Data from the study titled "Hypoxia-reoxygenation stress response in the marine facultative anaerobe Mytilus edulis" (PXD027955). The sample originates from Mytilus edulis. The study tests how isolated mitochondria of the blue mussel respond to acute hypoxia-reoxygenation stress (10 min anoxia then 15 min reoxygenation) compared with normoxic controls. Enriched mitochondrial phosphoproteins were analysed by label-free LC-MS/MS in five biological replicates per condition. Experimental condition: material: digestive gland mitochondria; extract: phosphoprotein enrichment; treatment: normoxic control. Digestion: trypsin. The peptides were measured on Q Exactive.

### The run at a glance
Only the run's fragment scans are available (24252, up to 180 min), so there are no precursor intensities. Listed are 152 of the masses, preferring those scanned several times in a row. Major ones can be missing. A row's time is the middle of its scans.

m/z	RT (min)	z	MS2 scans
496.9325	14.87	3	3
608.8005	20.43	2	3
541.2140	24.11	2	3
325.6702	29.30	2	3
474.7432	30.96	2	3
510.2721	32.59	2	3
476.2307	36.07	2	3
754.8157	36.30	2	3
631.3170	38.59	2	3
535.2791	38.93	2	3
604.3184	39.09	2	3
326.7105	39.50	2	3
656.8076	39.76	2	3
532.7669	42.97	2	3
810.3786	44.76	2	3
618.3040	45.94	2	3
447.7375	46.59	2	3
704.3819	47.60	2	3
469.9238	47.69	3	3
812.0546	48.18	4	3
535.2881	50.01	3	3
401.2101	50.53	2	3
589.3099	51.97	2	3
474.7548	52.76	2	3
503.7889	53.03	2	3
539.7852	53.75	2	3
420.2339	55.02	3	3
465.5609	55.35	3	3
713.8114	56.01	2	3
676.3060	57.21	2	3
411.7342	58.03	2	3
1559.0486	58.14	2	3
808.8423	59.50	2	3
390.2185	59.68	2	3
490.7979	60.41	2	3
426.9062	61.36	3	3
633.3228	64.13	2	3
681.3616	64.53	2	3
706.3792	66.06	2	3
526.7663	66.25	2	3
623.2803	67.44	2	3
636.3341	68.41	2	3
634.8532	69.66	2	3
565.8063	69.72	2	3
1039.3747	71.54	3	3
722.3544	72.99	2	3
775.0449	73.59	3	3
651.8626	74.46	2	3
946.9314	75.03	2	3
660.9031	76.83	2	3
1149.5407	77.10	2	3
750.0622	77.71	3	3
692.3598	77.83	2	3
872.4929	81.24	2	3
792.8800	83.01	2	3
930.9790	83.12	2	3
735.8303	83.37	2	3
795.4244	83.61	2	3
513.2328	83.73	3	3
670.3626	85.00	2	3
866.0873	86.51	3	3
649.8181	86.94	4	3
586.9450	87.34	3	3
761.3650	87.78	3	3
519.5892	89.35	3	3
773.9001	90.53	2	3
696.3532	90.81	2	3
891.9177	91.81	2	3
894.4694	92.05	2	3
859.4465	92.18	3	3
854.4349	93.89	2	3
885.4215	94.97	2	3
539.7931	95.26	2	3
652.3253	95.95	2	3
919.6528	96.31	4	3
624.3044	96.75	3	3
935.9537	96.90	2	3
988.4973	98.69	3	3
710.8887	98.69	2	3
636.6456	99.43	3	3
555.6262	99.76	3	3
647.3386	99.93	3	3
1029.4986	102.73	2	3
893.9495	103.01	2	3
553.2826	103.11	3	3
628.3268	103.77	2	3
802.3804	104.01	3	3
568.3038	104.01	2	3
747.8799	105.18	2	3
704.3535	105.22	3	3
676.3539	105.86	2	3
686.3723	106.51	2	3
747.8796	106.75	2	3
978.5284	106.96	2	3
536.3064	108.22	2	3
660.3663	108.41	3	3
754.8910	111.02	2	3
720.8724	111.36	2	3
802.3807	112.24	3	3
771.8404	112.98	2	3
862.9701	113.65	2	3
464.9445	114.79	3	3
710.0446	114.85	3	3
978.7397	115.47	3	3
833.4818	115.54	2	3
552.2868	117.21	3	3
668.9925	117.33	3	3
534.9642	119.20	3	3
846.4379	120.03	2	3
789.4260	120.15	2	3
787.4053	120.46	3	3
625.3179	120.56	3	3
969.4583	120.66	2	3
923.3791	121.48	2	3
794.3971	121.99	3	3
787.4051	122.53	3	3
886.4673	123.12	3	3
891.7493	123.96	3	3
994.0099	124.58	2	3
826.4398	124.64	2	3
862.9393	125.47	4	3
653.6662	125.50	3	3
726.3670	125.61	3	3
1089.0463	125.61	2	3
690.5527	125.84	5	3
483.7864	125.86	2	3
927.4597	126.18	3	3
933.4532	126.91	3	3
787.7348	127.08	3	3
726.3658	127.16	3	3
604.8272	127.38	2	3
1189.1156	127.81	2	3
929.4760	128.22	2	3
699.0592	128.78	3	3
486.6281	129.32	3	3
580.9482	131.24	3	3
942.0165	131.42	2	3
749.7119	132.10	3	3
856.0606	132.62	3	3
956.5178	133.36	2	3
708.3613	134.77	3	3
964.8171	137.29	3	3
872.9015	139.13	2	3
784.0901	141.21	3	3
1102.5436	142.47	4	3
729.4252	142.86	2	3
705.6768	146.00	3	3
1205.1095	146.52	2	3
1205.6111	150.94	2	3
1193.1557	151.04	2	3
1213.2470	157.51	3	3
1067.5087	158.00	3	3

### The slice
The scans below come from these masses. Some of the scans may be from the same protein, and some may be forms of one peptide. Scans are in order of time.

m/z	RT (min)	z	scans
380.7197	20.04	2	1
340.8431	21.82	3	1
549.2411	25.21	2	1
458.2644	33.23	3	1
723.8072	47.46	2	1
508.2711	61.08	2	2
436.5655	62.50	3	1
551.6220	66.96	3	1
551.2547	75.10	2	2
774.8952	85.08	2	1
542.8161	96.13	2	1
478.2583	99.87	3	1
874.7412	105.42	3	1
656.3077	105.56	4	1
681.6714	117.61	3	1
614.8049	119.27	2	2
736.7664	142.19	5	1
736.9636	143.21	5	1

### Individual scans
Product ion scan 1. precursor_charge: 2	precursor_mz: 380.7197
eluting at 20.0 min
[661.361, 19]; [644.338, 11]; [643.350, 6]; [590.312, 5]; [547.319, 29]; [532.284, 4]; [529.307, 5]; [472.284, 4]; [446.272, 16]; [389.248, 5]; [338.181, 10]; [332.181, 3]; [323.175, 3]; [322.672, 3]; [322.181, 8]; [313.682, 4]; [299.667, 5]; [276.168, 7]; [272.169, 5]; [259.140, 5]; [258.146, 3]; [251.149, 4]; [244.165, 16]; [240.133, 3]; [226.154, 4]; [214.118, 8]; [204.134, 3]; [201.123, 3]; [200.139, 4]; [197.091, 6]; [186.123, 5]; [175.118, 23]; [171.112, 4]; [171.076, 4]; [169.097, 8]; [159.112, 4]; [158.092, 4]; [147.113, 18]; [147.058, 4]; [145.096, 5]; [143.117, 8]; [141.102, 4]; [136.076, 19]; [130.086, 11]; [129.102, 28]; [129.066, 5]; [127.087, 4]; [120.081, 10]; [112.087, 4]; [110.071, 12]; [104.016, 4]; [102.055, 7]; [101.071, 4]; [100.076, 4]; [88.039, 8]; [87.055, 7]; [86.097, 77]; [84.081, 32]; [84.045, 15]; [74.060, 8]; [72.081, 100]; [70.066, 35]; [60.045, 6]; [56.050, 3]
Ion assignments:
* 175.12 = y1 +R
* 276.17 = y2 +T
* 389.25 = y3 +L
* 446.27 = y4 +G
* 547.32 = y5 +T
* 661.36 = y6 +N
* 214.12 = b2 +VN
* 158.09 = y1-NH3
* 259.14 = y2-NH3
* 529.31 = y5-H2O
* 643.35 = y6-H2O
* 644.34 = y6-NH3
* 322.18 = y6-H2O++
* 322.67 = y6-NH3++
* 197.09 = b2-NH3
* 186.12 = a2
* 143.12 = int GL-CO
* 171.11 = int GL
* 72.08 = imm(V)
* 74.06 = imm(T)
* 86.10 = imm(L/I)
* 87.06 = imm(N)
* 112.09 = imm(R-NH3)
Proposed peptides: {"VNTGLTR": "98%"}

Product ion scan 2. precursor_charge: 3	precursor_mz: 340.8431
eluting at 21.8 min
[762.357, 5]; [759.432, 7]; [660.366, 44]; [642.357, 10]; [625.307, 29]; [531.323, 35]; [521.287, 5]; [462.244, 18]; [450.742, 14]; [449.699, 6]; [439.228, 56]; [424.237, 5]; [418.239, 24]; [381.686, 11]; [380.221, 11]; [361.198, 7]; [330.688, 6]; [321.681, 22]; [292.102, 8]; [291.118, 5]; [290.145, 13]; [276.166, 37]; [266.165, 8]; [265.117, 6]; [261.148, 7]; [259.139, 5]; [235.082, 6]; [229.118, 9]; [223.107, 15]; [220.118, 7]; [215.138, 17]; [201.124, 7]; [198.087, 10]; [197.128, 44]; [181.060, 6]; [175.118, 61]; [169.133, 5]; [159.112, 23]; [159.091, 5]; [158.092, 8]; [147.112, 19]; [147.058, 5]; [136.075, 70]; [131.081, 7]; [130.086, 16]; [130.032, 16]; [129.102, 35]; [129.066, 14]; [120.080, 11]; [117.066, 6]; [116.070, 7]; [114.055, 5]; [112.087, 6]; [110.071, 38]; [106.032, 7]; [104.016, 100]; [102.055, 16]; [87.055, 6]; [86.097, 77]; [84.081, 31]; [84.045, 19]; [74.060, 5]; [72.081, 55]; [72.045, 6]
Ion assignments:
* 147.11 = y1 +K
* 74.06 = y1++
* 531.32 = y4 +DRL
* 266.17 = y4++
* 660.37 = y5 +E
* 330.69 = y5++
* 759.43 = y6 +V
* 380.22 = y6++
* 129.10 = y1-H2O
* 130.09 = y1-NH3
* 642.36 = y5-H2O
* 321.68 = y5-H2O++
* 198.09 = b2-CH4SO
* 72.08 = imm(V)
* 84.05 = imm(E-H2O)
* 84.08 = imm(K-NH3)
* 86.10 = imm(L/I)
* 87.06 = imm(N)
* 102.06 = imm(E)
* 112.09 = imm(R-NH3)
Proposed peptides: {"M(ox)NVEDRLK": "95%"}

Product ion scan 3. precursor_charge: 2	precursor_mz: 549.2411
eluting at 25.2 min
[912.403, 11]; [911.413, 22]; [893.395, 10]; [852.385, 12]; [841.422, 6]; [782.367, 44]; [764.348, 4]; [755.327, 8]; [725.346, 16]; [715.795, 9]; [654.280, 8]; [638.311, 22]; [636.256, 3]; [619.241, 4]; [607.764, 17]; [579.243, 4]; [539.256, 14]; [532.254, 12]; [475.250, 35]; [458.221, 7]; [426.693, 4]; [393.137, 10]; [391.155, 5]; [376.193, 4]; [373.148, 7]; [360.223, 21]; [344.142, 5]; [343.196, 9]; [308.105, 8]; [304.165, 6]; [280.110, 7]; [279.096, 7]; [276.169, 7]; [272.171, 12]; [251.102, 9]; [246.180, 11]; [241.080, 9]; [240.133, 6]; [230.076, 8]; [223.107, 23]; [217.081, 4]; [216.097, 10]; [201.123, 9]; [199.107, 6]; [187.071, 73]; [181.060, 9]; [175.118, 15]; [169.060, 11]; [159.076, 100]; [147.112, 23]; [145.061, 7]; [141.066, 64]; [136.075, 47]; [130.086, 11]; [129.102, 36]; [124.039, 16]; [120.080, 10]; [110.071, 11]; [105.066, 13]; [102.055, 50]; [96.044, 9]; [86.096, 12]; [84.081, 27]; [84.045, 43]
Ion assignments:
* 147.11 = y1 +K
* 246.18 = y2 +V
* 360.22 = y3 +N
* 475.25 = y4 +D
* 638.31 = y5 +Y
* 725.35 = y6 +S
* 782.37 = y7 +G
* 911.41 = y8 +E
* 187.07 = b2 +GE
* 129.10 = y1-H2O
* 130.09 = y1-NH3
* 343.20 = y3-NH3
* 458.22 = y4-NH3
* 764.35 = y7-H2O
* 893.40 = y8-H2O
* 169.06 = b2-H2O
* 159.08 = a2
* 145.06 = int GS
* 223.11 = int SY-CO
* 230.08 = int DN
* 251.10 = int SY
* 279.10 = int YD
* 393.14 = int YDN
* 84.05 = imm(E-H2O)
* 84.08 = imm(K-NH3)
* 102.06 = imm(E)
* 136.08 = imm(Y)
Proposed peptides: {"GEEGSYDNVK": "99%"}

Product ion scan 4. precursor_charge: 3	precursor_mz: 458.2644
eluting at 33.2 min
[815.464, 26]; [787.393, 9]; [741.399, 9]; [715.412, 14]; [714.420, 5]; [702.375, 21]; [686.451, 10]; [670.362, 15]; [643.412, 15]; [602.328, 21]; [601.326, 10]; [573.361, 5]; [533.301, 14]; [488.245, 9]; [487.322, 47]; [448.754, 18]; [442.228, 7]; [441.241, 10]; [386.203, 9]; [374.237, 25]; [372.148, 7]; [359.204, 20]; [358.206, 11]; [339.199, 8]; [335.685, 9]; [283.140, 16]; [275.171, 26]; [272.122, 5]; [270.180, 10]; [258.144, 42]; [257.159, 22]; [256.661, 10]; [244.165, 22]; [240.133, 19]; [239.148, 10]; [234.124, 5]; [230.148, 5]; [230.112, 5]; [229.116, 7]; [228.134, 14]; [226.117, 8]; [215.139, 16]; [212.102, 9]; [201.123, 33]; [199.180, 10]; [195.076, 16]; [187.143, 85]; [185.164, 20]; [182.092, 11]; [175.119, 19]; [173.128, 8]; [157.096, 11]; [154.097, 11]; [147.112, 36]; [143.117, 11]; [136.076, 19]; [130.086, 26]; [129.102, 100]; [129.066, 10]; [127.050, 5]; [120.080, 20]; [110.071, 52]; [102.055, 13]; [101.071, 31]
Ion assignments:
* 147.11 = y1 +K
* 275.17 = y2 +Q
* 374.24 = y3 +V
* 487.32 = y4 +L
* 244.17 = y4++
* 643.41 = y6 +GV
* 815.46 = y8 +GD
* 339.20 = y10+++ +TV
* 230.15 = b2 +TK
* 358.21 = b3 +Q
* 787.39 = b8
* 129.10 = y1-H2O
* 130.09 = y1-NH3
* 257.16 = y2-H2O
* 258.14 = y2-NH3
* 441.24 = b4-H2O
* 442.23 = b4-NH3
* 270.18 = int GVL
* 272.12 = int VGD
* 386.20 = int QTVG
* 101.07 = imm(Q)
Proposed peptides: {"TKQTVGDGVLVQK": "99%"}

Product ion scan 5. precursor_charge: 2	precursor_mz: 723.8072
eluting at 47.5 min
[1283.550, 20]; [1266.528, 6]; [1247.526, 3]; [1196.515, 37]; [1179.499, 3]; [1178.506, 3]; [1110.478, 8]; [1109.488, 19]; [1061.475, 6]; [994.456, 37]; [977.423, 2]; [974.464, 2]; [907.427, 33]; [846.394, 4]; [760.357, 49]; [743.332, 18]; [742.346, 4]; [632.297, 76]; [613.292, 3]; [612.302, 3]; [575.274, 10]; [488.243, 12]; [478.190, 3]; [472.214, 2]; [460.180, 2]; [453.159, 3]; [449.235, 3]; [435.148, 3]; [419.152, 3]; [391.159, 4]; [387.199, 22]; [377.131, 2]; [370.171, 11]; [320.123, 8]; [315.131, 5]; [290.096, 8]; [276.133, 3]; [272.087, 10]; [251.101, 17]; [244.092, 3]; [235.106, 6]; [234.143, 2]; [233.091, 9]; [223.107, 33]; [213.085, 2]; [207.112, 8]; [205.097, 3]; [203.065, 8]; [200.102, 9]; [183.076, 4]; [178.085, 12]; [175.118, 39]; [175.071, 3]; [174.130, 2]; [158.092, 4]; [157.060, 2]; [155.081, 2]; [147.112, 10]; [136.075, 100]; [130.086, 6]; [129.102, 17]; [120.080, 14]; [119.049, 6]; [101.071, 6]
Ion assignments:
* 175.12 = y1 +R
* 387.20 = y3 +PD
* 488.24 = y4 +T
* 575.27 = y5 +S
* 632.30 = y6 +G
* 760.36 = y7 +Q
* 907.43 = y8 +F
* 994.46 = y9 +S
* 1109.49 = y10 +D
* 1196.52 = y11 +S
* 1283.55 = y12 +S
* 251.10 = b2 +YS
* 453.16 = b4 +SD
* 158.09 = y1-NH3
* 370.17 = y3-NH3
* 742.35 = y7-H2O
* 743.33 = y7-NH3
* 977.42 = y9-NH3
* 1178.51 = y11-H2O
* 1179.50 = y11-NH3
* 1266.53 = y12-NH3
* 233.09 = b2-H2O
* 320.12 = b3-H2O
* 435.15 = b4-H2O
* 223.11 = a2
* 157.06 = int SS-H2O
* 175.07 = int SS
* 203.07 = int SD
* 207.11 = int SF-CO
* 213.09 = int PD
* 235.11 = int SF
* 272.09 = int SSD-H2O
* 276.13 = int FQ
* 290.10 = int SSD
* 377.13 = int SSDS
* 478.19 = int DSFQ
* 101.07 = imm(Q)
* 120.08 = imm(F)
* 136.08 = imm(Y)
Proposed peptides: {"YSSDSFQGSTPDR": "99%"}

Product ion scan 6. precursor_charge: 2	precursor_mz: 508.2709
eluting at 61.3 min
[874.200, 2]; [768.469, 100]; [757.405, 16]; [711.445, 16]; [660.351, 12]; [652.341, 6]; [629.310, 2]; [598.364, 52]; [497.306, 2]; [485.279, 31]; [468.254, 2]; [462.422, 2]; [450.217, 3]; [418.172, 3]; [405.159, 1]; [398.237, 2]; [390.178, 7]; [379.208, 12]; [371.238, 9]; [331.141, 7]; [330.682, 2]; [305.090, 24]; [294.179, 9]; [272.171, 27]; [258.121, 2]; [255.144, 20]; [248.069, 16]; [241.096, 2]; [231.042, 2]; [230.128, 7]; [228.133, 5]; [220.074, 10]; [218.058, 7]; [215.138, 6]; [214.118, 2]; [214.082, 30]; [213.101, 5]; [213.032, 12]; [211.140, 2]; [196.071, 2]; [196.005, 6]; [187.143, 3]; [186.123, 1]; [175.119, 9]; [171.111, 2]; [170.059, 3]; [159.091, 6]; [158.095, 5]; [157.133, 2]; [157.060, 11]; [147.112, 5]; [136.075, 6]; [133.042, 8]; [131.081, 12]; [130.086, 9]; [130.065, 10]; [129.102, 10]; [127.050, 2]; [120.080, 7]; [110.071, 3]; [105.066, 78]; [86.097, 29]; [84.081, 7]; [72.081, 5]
Ion assignments:
* 175.12 = y1 +R
* 272.17 = y2 +P
* 371.24 = y3 +V
* 485.28 = y4 +N
* 598.36 = y5 +L
* 711.45 = y6 +L
* 768.47 = y7 +G
* 248.07 = b2 +SC(cam)
* 305.09 = b3 +G
* 418.17 = b4 +L
* 255.14 = y2-NH3
* 468.25 = y4-NH3
* 220.07 = a2
* 390.18 = a4
* 171.11 = int GL
* 186.12 = int NV-CO
* 214.12 = int NV
* 218.06 = int C(cam)G
* 228.13 = int LN
* 331.14 = int C(cam)GL
* 398.24 = int GLLN
* 72.08 = imm(V)
* 86.10 = imm(L/I)
* 133.04 = imm(C(cam))
Proposed peptides: {"SC(cam)GLLNVPR": "99%"}

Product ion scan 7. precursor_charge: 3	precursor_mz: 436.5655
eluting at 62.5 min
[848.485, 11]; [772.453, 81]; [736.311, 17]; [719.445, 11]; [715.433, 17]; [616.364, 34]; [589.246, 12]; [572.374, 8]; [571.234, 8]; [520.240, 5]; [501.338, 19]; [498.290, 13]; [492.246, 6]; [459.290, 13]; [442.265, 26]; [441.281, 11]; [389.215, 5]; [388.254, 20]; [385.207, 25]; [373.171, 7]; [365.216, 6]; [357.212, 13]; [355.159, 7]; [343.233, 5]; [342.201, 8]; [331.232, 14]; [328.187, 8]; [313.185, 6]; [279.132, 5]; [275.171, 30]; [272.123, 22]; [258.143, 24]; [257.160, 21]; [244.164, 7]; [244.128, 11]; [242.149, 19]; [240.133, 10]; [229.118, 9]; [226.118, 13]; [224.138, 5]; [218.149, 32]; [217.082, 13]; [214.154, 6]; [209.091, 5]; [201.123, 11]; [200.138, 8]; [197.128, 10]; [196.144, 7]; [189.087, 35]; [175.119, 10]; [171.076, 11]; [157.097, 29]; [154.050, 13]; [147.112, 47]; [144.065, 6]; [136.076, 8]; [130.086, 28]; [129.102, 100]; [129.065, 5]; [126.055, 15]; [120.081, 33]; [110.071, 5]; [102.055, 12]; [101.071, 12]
Ion assignments:
* 147.11 = y1 +K
* 218.15 = y2 +A
* 331.23 = y3 +L
* 459.29 = y4 +Q
* 572.37 = y5 +I
* 719.45 = y6 +F
* 848.49 = y7 +E
* 217.08 = b2 +SE
* 589.25 = b5 +DKE
* 736.31 = b6 +F
* 129.10 = y1-H2O
* 130.09 = y1-NH3
* 200.14 = y2-H2O
* 201.12 = y2-NH3
* 441.28 = y4-H2O
* 442.27 = y4-NH3
* 571.23 = b5-H2O
* 189.09 = a2
* 313.19 = int QLA
* 355.16 = int EDK-H2O
* 373.17 = int EDK
* 389.22 = int FIQ
* 520.24 = int DKEF
* 101.07 = imm(Q)
* 102.06 = imm(E)
* 120.08 = imm(F)
Proposed peptides: {"SEDKEFIQLAK": "99%"}

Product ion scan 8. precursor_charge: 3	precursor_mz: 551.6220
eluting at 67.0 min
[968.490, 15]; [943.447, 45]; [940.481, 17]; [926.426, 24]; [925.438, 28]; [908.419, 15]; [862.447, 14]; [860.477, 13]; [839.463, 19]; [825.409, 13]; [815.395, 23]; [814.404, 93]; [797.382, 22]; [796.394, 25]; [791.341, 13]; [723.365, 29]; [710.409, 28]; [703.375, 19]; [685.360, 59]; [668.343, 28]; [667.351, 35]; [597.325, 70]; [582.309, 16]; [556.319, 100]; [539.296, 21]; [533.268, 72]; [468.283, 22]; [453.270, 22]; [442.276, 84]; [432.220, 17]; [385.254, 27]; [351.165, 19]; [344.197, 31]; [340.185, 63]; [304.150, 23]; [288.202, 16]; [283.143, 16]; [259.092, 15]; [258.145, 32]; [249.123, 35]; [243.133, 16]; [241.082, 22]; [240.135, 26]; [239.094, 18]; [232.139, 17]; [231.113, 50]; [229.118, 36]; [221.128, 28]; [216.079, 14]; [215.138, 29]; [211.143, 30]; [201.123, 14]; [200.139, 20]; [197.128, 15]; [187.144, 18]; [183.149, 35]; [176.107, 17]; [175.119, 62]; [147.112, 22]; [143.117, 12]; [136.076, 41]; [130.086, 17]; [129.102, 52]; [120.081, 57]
Ion assignments:
* 175.12 = y1 +R
* 288.20 = y2 +I
* 385.25 = y3 +P
* 442.28 = y4 +G
* 556.32 = y5 +N
* 685.36 = y6 +E
* 814.40 = y7 +E
* 943.45 = y8 +E
* 258.15 = b2 +KE
* 468.28 = b4 +PI
* 597.33 = b5 +E
* 710.41 = b6 +I
* 968.49 = b8 +EE
* 539.30 = y5-NH3
* 667.35 = y6-H2O
* 668.34 = y6-NH3
* 796.39 = y7-H2O
* 797.38 = y7-NH3
* 925.44 = y8-H2O
* 926.43 = y8-NH3
* 240.14 = b2-H2O
* 183.15 = int PI-CO
* 211.14 = int PI
* 215.14 = int IE-CO
* 241.08 = int EE-H2O
* 243.13 = int IE
* 259.09 = int EE
* 340.19 = int EPI
* 453.27 = int PIEI
* 582.31 = int PIEIE
Proposed peptides: {"KEPIEIEEENGPIR": "99%"}

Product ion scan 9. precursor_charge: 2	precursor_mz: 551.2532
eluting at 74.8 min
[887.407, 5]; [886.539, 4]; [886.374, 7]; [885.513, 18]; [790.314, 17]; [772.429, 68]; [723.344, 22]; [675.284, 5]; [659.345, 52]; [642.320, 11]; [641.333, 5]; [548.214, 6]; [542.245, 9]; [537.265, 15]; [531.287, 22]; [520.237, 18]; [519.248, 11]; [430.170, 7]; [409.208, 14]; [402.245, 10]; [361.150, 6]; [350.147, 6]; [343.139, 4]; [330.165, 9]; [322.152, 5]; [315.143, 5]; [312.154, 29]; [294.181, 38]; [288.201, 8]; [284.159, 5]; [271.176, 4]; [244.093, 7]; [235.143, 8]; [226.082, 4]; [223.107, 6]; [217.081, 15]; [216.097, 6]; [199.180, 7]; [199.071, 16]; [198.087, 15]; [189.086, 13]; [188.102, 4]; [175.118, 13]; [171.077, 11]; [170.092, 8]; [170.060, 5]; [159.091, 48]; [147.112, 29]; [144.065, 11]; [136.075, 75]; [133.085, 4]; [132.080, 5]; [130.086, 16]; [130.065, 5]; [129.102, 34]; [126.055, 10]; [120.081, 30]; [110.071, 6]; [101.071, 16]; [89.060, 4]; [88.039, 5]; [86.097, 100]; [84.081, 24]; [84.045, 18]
Ion assignments:
* 147.11 = y1 +K
* 294.18 = y2 +F
* 409.21 = y3 +D
* 537.27 = y4 +Q
* 723.34 = y5 +W
* 216.10 = b2 +QS
* 129.10 = y1-H2O
* 130.09 = y1-NH3
* 520.24 = y4-NH3
* 198.09 = b2-H2O
* 199.07 = b2-NH3
* 361.15 = b3-H2O
* 548.21 = b4-NH3
* 675.28 = b5-H2O
* 790.31 = b6-H2O
* 101.07 = a1
* 188.10 = a2
* 542.25 = precursor-H2O++
* 244.09 = int QD
* 315.14 = int WQ
* 322.15 = int YW-CO
* 350.15 = int YW
* 430.17 = int WQD
* 84.05 = imm(Q-NH3)
* 84.08 = imm(K-NH3)
* 88.04 = imm(D)
* 120.08 = imm(F)
* 136.08 = imm(Y)
* 159.09 = imm(W)
Proposed peptides: {"QSYWQDFK": "99%"}

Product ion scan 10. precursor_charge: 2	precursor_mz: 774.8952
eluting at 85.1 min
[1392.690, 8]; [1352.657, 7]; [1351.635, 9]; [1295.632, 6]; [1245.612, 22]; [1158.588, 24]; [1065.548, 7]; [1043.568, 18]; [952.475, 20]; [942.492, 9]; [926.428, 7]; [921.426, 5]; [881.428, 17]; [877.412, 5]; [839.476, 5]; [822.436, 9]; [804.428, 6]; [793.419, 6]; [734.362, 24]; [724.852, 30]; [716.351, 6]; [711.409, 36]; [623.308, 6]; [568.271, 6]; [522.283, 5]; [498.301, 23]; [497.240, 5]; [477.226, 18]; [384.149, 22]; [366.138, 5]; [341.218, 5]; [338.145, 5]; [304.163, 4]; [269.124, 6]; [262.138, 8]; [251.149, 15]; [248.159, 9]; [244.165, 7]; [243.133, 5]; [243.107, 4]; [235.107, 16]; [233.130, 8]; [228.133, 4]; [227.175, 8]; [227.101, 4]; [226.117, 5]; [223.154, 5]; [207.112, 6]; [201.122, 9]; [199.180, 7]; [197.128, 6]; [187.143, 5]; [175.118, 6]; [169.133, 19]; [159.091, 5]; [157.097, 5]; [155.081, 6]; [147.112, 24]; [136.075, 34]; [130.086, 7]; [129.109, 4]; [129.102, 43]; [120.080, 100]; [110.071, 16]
Ion assignments:
* 147.11 = y1 +K
* 248.16 = y2 +T
* 498.30 = y4 +HL
* 711.41 = y7 +GGV
* 839.48 = y8 +Q
* 1043.57 = y10 +GF
* 522.28 = y10++
* 1158.59 = y11 +N(deam)
* 1245.61 = y12 +S
* 623.31 = y12++
* 1392.69 = y13 +F
* 157.10 = b2 +GV
* 304.16 = b3 +F
* 130.09 = y1-NH3
* 822.44 = y8-NH3
* 129.10 = a2
* 207.11 = int FS-CO
* 223.15 = int HL-CO
* 235.11 = int FS
* 243.11 = int QGG
* 251.15 = int HL
* 110.07 = imm(H)
* 120.08 = imm(F)
Proposed peptides: {"GVFSN(deam)GFQGGVHLTK": "99%"}

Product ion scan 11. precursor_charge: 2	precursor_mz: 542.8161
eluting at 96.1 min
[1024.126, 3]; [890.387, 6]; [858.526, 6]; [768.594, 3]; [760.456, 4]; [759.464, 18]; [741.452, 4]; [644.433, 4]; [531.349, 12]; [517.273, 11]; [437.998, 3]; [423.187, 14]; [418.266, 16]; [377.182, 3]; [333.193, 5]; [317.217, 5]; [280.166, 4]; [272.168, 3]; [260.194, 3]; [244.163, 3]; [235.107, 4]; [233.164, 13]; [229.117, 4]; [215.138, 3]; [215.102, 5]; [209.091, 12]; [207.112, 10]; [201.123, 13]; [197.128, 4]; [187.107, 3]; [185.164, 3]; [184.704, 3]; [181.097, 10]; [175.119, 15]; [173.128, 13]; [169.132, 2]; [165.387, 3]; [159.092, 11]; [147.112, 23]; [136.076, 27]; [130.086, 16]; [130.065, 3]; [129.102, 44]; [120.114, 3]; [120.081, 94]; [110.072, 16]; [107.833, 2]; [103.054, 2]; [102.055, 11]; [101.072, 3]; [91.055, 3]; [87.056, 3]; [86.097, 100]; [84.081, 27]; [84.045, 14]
Ion assignments:
* 147.11 = y1 +K
* 260.19 = y2 +I
* 317.22 = y3 +G
* 418.27 = y4 +T
* 531.35 = y5 +L
* 644.43 = y6 +I
* 759.46 = y7 +D
* 858.53 = y8 +V
* 129.10 = y1-H2O
* 130.09 = y1-NH3
* 741.45 = y7-H2O
* 209.09 = b2-H2O
* 423.19 = b4-H2O
* 102.06 = a1
* 84.05 = imm(E-H2O)
* 84.08 = imm(K-NH3)
* 86.10 = imm(L/I)
Proposed peptides: {"EPVDILTGIK": "99%"}

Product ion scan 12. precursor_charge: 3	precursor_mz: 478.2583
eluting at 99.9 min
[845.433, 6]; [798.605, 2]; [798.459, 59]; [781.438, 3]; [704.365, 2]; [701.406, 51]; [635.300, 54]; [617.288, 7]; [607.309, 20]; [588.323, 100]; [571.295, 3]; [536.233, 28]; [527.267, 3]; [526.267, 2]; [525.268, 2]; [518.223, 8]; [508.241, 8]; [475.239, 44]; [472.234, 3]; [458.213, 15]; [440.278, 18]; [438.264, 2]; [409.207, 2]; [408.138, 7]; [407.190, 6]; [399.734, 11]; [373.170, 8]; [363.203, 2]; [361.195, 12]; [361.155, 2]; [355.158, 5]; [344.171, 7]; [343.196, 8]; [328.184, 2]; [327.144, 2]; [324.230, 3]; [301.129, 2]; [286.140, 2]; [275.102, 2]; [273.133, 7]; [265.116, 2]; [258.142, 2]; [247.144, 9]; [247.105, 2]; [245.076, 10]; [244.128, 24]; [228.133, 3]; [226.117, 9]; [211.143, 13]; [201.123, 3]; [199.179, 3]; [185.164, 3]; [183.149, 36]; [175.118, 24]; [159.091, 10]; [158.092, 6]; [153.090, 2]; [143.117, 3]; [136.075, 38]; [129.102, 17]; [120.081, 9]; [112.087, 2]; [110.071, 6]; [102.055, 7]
Ion assignments:
* 175.12 = y1 +R
* 361.20 = y2 +W
* 475.24 = y3 +N
* 588.32 = y4 +L
* 701.41 = y5 +L
* 798.46 = y6 +P
* 399.73 = y6++
* 244.13 = b2 +KD
* 373.17 = b3 +E
* 536.23 = b4 +Y
* 635.30 = b5 +V
* 845.43 = b7 +PL
* 158.09 = y1-NH3
* 344.17 = y2-NH3
* 458.21 = y3-NH3
* 571.30 = y4-NH3
* 781.44 = y6-NH3
* 226.12 = b2-H2O
* 355.16 = b3-H2O
* 518.22 = b4-H2O
* 617.29 = b5-H2O
* 508.24 = a4
* 607.31 = a5
* 183.15 = int PL-CO
* 211.14 = int PL
* 228.13 = int LN
* 245.08 = int DE
* 273.13 = int NW-CO
* 301.13 = int NW
* 408.14 = int DEY
* 102.06 = imm(E)
* 112.09 = imm(R-NH3)
* 136.08 = imm(Y)
* 159.09 = imm(W)
Proposed peptides: {"KDEYVPLLNWR": "99%"}

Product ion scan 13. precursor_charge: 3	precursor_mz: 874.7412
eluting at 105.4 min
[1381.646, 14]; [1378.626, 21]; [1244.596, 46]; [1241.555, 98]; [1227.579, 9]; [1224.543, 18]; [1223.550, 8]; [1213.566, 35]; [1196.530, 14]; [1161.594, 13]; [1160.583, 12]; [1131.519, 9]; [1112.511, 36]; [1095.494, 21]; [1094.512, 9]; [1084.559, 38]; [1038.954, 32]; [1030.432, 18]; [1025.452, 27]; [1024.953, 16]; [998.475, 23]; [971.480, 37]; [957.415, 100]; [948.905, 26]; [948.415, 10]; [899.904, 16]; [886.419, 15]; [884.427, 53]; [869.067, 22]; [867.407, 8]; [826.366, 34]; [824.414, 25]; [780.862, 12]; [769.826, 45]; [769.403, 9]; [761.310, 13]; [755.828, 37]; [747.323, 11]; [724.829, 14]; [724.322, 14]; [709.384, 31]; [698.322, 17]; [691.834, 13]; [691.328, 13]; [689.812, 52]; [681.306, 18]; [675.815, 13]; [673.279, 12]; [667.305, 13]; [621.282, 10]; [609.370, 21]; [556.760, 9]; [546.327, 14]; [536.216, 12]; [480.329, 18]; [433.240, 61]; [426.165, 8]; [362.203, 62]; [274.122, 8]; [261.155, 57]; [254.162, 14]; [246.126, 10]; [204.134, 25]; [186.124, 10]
Ion assignments:
* 204.13 = y2 +GK
* 261.16 = y3 +G
* 362.20 = y4 +T
* 433.24 = y5 +A
* 546.33 = y6 +I
* 709.38 = y7 +Y
* 824.41 = y8 +D
* 971.48 = y9 +F
* 1084.56 = y10 +L
* 1244.60 = y11 +C(cam)
* 1381.65 = y12 +H
* 691.33 = y12++
* 254.16 = b2 +RP
* 480.33 = b4 +LL
* 609.37 = b5 +E
* 769.40 = b6 +C(cam)
* 884.43 = b7 +D
* 998.48 = b8 +N
* 1112.51 = b9 +N
* 556.76 = b9++
* 1241.56 = b10 +E
* 621.28 = b10++
* 1378.63 = b11 +H
* 689.81 = b11++
* 769.83 = b12++ +C(cam)
* 826.37 = b13++ +L
* 899.90 = b14++ +F
* 957.42 = b15++ +D
* 1038.95 = b16++ +Y
* 1095.49 = b17++ +I
* 186.12 = y2-H2O
* 1227.58 = y11-NH3
* 867.41 = b7-NH3
* 1094.51 = b9-H2O
* 1223.55 = b10-H2O
* 761.31 = b12-NH3++
* 948.42 = b15-H2O++
* 948.91 = b15-NH3++
* 1030.43 = b16-NH3++
* 1213.57 = a10
* 869.07 = precursor-NH3+++
* 246.13 = int C(cam)L-CO
* 274.12 = int C(cam)L
* 426.17 = int FDY
* 536.22 = int C(cam)LFD
* 691.83 = y12++ isotope
Proposed peptides: {"RPLLEC(cam)DNNEHC(cam)LFDYIATGGK": "99%"}

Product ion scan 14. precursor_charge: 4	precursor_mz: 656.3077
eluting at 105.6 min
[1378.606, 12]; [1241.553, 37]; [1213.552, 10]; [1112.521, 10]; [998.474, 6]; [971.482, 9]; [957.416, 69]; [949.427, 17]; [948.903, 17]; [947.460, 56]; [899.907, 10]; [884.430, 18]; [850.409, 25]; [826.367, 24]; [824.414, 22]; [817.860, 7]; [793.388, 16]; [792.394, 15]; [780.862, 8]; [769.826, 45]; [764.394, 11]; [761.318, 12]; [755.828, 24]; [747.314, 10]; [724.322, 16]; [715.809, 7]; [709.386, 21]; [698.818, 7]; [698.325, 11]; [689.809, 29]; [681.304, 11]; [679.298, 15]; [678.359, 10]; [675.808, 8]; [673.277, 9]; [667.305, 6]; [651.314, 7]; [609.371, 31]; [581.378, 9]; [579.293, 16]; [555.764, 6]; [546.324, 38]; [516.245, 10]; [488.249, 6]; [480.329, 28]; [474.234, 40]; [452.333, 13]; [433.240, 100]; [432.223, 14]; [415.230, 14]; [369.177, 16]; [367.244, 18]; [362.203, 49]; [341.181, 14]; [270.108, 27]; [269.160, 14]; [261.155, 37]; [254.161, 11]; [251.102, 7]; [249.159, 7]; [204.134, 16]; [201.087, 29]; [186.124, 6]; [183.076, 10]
The same neutral mass as scan 13, in a different charge state and at about the same time. The peaks in common include that scan's y2, y3, y4, y5, y6, y7, y8 and y9.
Ion assignments:
* 204.13 = y2 +GK
* 261.16 = y3 +G
* 362.20 = y4 +T
* 433.24 = y5 +A
* 546.32 = y6 +I
* 709.39 = y7 +Y
* 824.41 = y8 +D
* 971.48 = y9 +F
* 254.16 = b2 +RP
* 367.24 = b3 +L
* 480.33 = b4 +L
* 609.37 = b5 +E
* 884.43 = b7 +C(cam)D
* 998.47 = b8 +N
* 1112.52 = b9 +N
* 1241.55 = b10 +E
* 1378.61 = b11 +H
* 689.81 = b11++
* 769.83 = b12++ +C(cam)
* 826.37 = b13++ +L
* 899.91 = b14++ +F
* 957.42 = b15++ +D
* 186.12 = y2-H2O
* 415.23 = y5-H2O
* 681.30 = b11-NH3++
* 761.32 = b12-NH3++
* 817.86 = b13-NH3++
* 948.90 = b15-NH3++
* 452.33 = a4
* 581.38 = a5
* 516.25 = int LLEC(cam)
Proposed peptides: {"RPLLEC(cam)DNNEHC(cam)LFDYIATGGK": "99%"}

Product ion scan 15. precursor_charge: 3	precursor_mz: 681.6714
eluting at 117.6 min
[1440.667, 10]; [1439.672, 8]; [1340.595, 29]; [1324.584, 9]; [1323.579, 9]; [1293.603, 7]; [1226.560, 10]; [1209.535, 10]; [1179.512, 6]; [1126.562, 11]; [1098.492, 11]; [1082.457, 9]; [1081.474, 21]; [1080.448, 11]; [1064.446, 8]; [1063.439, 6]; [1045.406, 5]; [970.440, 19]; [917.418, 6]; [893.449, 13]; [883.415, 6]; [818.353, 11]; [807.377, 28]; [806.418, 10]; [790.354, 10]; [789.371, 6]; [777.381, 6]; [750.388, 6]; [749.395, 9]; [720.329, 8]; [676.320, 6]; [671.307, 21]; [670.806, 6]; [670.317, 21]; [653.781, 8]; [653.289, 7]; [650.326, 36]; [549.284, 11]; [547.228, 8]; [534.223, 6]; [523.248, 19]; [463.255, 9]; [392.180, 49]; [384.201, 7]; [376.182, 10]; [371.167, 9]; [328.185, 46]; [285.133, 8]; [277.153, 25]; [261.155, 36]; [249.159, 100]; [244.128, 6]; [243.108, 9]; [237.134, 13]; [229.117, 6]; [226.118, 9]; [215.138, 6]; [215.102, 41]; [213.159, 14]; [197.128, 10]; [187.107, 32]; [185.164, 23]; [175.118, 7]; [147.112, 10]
Ion assignments:
* 147.11 = y1 +K
* 261.16 = y2 +N
* 376.18 = y3 +D
* 523.25 = y4 +F
* 670.32 = y5 +F
* 807.38 = y6 +H
* 970.44 = y7 +Y
* 1098.49 = y8 +Q
* 1226.56 = y9 +Q
* 1340.60 = y10 +N
* 670.81 = y10++
* 1439.67 = y11 +V
* 720.33 = y11++
* 277.15 = b2 +YL
* 392.18 = b3 +D
* 244.13 = y2-NH3
* 653.29 = y5-NH3
* 789.37 = y6-H2O
* 790.35 = y6-NH3
* 1081.47 = y8-NH3
* 1209.54 = y9-NH3
* 1323.58 = y10-NH3
* 883.42 = b14-NH3++
* 249.16 = a2
* 185.16 = int VL-CO
* 187.11 = int DV-CO
* 213.16 = int VL
* 215.10 = int DV
* 229.12 = int LD
* 243.11 = int NQ
* 285.13 = int HF
* 328.19 = int LDV
* 371.17 = int NQQ
* 547.23 = int HFFD
* 1324.58 = y10-NH3 isotope
* 1440.67 = y11 isotope
Proposed peptides: {"YLDVLVNQQYHFFDNK": "99%"}
Probably mixed in: LTTPTYGDLNHLVSATM(ox)SGVTTC(cam)LR [z=4] - y1 175.12, b2 215.14, y5 650.33, y6 749.40, y7 806.42, y8 893.45

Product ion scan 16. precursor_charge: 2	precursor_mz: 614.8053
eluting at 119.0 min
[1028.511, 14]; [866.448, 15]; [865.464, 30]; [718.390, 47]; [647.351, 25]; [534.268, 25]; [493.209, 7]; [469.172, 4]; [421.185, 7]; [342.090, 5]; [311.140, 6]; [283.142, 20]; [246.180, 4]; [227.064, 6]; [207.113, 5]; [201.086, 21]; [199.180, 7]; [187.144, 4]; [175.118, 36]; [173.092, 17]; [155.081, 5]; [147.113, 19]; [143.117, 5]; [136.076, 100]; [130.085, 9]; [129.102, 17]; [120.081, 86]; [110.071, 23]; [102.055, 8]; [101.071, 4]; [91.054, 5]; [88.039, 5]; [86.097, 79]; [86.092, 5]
Ion assignments:
* 175.12 = y1 +R
* 421.19 = y3 +MD
* 534.27 = y4 +L
* 647.35 = y5 +I
* 718.39 = y6 +A
* 865.46 = y7 +F
* 1028.51 = y8 +Y
* 201.09 = b2 +EA
* 493.21 = b4-H2O
* 102.06 = a1
* 173.09 = a2
* 283.14 = int YF-CO
* 311.14 = int YF
* 86.10 = imm(L/I)
* 88.04 = imm(D)
* 120.08 = imm(F)
* 136.08 = imm(Y)
Proposed peptides: {"EAYFAILMDR": "99%"}

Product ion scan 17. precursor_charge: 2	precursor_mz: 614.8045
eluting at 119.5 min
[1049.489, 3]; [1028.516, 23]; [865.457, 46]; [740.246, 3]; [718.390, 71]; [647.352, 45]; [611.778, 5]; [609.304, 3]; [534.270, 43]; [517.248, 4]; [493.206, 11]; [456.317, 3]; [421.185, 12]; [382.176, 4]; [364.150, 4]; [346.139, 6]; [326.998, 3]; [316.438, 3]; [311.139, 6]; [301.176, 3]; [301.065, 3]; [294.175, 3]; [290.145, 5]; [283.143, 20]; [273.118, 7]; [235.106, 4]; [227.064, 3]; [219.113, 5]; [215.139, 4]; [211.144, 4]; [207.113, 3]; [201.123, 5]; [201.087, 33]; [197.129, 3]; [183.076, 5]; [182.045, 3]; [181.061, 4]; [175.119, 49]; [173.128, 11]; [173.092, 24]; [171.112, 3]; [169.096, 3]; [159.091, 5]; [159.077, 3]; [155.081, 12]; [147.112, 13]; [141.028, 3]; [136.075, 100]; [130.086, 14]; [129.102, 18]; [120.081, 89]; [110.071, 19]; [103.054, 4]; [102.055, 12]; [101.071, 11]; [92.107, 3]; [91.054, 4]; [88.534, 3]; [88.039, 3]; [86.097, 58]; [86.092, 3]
Same precursor as scan 16. Shared peaks include that scan's b2, y1, y3, y4, y5, y6, y7 and y8.
Ion assignments:
* 175.12 = y1 +R
* 290.15 = y2 +D
* 421.19 = y3 +M
* 534.27 = y4 +L
* 647.35 = y5 +I
* 718.39 = y6 +A
* 865.46 = y7 +F
* 1028.52 = y8 +Y
* 201.09 = b2 +EA
* 364.15 = b3 +Y
* 273.12 = y2-NH3
* 517.25 = y4-NH3
* 183.08 = b2-H2O
* 346.14 = b3-H2O
* 493.21 = b4-H2O
* 102.06 = a1
* 173.09 = a2
* 207.11 = int AY-CO
* 219.11 = int FA
* 235.11 = int AY
* 283.14 = int YF-CO
* 311.14 = int YF
* 382.18 = int AYF
* 86.10 = imm(L/I)
* 88.04 = imm(D)
* 120.08 = imm(F)
* 136.08 = imm(Y)
Proposed peptides: {"EAYFAILMDR": "99%"}

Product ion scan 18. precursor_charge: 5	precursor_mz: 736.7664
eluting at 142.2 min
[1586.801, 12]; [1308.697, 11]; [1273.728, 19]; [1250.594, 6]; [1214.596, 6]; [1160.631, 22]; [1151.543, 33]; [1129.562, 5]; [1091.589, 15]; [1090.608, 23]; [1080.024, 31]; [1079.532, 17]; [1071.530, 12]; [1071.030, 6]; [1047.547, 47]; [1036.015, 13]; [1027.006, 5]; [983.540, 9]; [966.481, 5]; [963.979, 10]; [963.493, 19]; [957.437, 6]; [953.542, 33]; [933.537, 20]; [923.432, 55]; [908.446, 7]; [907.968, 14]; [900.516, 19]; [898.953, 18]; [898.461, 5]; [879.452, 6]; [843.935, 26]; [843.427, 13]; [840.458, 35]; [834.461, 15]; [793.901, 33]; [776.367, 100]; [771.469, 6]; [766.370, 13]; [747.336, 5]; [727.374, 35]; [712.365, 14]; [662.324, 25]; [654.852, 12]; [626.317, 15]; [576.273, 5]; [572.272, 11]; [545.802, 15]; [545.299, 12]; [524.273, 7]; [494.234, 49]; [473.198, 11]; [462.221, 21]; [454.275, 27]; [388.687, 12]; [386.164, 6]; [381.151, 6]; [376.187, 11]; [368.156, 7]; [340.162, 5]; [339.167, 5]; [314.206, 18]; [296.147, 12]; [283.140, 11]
Ion assignments:
* 454.28 = y4
* 626.32 = y6 +GD
* 727.37 = y7 +T
* 840.46 = y8 +L
* 953.54 = y9 +L
* 1090.61 = y10 +H
* 545.80 = y10++
* 1308.70 = y12 +AF
* 654.85 = y12++
* 712.37 = y13++ +D
* 1586.80 = y14 +Y
* 793.90 = y14++
* 843.43 = y15++ +V
* 1036.02 = y18++ +EQQ
* 1079.53 = y19++ +S
* 1214.60 = y23++
* 494.23 = b5
* 296.15 = b6++ +P
* 662.32 = b7 +A
* 776.37 = b8 +N
* 388.69 = b8++
* 923.43 = b9 +F
* 462.22 = b9++
* 1151.54 = b11 +LD
* 576.27 = b11++
* 1250.59 = b12 +V
* 898.46 = y16-H2O++
* 898.95 = y16-NH3++
* 1027.01 = y18-H2O++
* 1071.03 = y19-NH3++
* 283.14 = int PAN
* 368.16 = int EQQ-H2O
* 376.19 = int FLD
* 381.15 = int HGGE
* 386.16 = int EQQ
* 473.20 = int SEQQ
* 843.94 = y15++ isotope
* 1071.53 = y19-NH3++ isotope
Proposed peptides: {"LHGGEPANFLDVGGGVSEQQVYDAFHLLTGDAHVK via the M+2 peak": "99%"}

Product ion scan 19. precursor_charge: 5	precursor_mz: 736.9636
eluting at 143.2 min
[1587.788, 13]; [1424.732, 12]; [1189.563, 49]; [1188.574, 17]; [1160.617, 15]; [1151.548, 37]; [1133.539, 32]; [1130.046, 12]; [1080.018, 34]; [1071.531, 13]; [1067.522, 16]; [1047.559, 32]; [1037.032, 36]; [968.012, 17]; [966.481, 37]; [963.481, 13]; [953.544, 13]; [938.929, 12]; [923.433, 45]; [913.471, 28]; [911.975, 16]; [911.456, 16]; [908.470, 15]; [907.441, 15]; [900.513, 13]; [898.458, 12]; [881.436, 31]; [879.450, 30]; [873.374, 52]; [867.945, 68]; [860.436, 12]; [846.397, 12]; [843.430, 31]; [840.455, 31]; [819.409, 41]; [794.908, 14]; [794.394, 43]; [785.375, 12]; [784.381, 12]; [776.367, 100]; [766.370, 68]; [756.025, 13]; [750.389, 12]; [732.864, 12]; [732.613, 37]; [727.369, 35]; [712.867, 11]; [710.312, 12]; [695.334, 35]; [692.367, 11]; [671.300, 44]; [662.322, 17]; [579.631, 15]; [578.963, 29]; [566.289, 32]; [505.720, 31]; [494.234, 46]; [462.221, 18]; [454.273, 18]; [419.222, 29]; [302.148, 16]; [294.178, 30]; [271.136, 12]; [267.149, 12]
Ion assignments:
* 454.27 = y4
* 727.37 = y7 +TGD
* 840.46 = y8 +L
* 953.54 = y9 +L
* 843.43 = y15++
* 1080.02 = y19++
* 494.23 = b5
* 662.32 = b7 +PA
* 776.37 = b8 +N
* 923.43 = b9 +F
* 462.22 = b9++
* 1151.55 = b11 +LD
* 785.38 = y14-NH3++
* 963.48 = y17-NH3++
* 1133.54 = b11-H2O
Proposed peptides: {"LHGGEPANFLDVGGGVSEQQ(deam)VYDAFHLLTGDAHVK via the M+2 peak": "45%", "LHGGEPANFLDVGGGVSEQ(deam)QVYDAFHLLTGDAHVK via the M+2 peak": "40%"}

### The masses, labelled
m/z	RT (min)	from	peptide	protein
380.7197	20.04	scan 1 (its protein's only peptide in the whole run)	VNTGLTR	Copper transporter (A0A8S3PRY5) (rests on one peptide)
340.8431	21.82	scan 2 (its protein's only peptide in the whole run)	M(ox)NVEDRLK	MSH6 (A0A8S3TCT8) (rests on one peptide)
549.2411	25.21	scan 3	GEEGSYDNVK	SLC13A2_3_5 (A0A8S3PP97)
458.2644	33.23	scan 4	TKQTVGDGVLVQK	Succinate--CoA ligase [GDP-forming] subunit beta, mitochondrial (A0A8S3UPA7)
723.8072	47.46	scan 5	YSSDSFQGSTPDR	Uncharacterized protein (A0A8S3TN38)
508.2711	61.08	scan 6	SC(cam)GLLNVPR	Uncharacterized protein (A0A8S3TN38)
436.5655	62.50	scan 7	SEDKEFIQLAK	SLC13A2_3_5 (A0A8S3PP97)
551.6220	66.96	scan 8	KEPIEIEEENGPIR	SLC13A2_3_5 (A0A8S3PP97)
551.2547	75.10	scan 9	QSYWQDFK	Uncharacterized protein (A0A8S3TN38)
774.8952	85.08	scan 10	GVFSN(deam)GFQGGVHLTK	Succinate--CoA ligase [GDP-forming] subunit beta, mitochondrial (A0A8S3UPA7)
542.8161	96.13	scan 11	EPVDILTGIK	Succinate--CoA ligase [GDP-forming] subunit beta, mitochondrial (A0A8S3UPA7)
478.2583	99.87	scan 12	KDEYVPLLNWR	SLC13A2_3_5 (A0A8S3PP97)
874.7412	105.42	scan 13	RPLLEC(cam)DNNEHC(cam)LFDYIATGGK	Uncharacterized protein (A0A8S3TN38)
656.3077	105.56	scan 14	RPLLEC(cam)DNNEHC(cam)LFDYIATGGK	Uncharacterized protein (A0A8S3TN38)
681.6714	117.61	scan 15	YLDVLVNQQYHFFDNK	Uncharacterized protein (A0A8S3TN38)
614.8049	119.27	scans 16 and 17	EAYFAILMDR	Succinate--CoA ligase [GDP-forming] subunit beta, mitochondrial (A0A8S3UPA7)
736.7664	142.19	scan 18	LHGGEPANFLDVGGGVSEQQVYDAFHLLTGDAHVK via the M+2 peak	Succinate--CoA ligase [GDP-forming] subunit beta, mitochondrial (A0A8S3UPA7)
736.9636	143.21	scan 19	LHGGEPANFLDVGGGVSEQQ(deam)VYDAFHLLTGDAHVK via the M+2 peak (uncertain)	Succinate--CoA ligase [GDP-forming] subunit beta, mitochondrial (A0A8S3UPA7)

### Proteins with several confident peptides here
- Scans 3, 7, 8 and 12: 4 peptides of SLC13A2_3_5 (MEDL_1255, A0A8S3PP97). These scans cover residues 220-244, 328-337 and 445-455 of its 643 residues.
- Scans 4, 10, 11, 16, 17, 18 and 19: 5 peptides of Succinate--CoA ligase [GDP-forming] subunit beta, mitochondrial (MEDL_56265, A0A8S3UPA7). These scans cover residues 89-103, 122-134, 146-155, 186-195 and 317-351 of its 441 residues.
- Scans 5, 6, 9, 13, 14 and 15: 5 peptides of Uncharacterized protein (MEDL_47722, A0A8S3TN38). These scans cover residues 675-698, 822-843, 868-876 and 1493-1505 of its 1950 residues.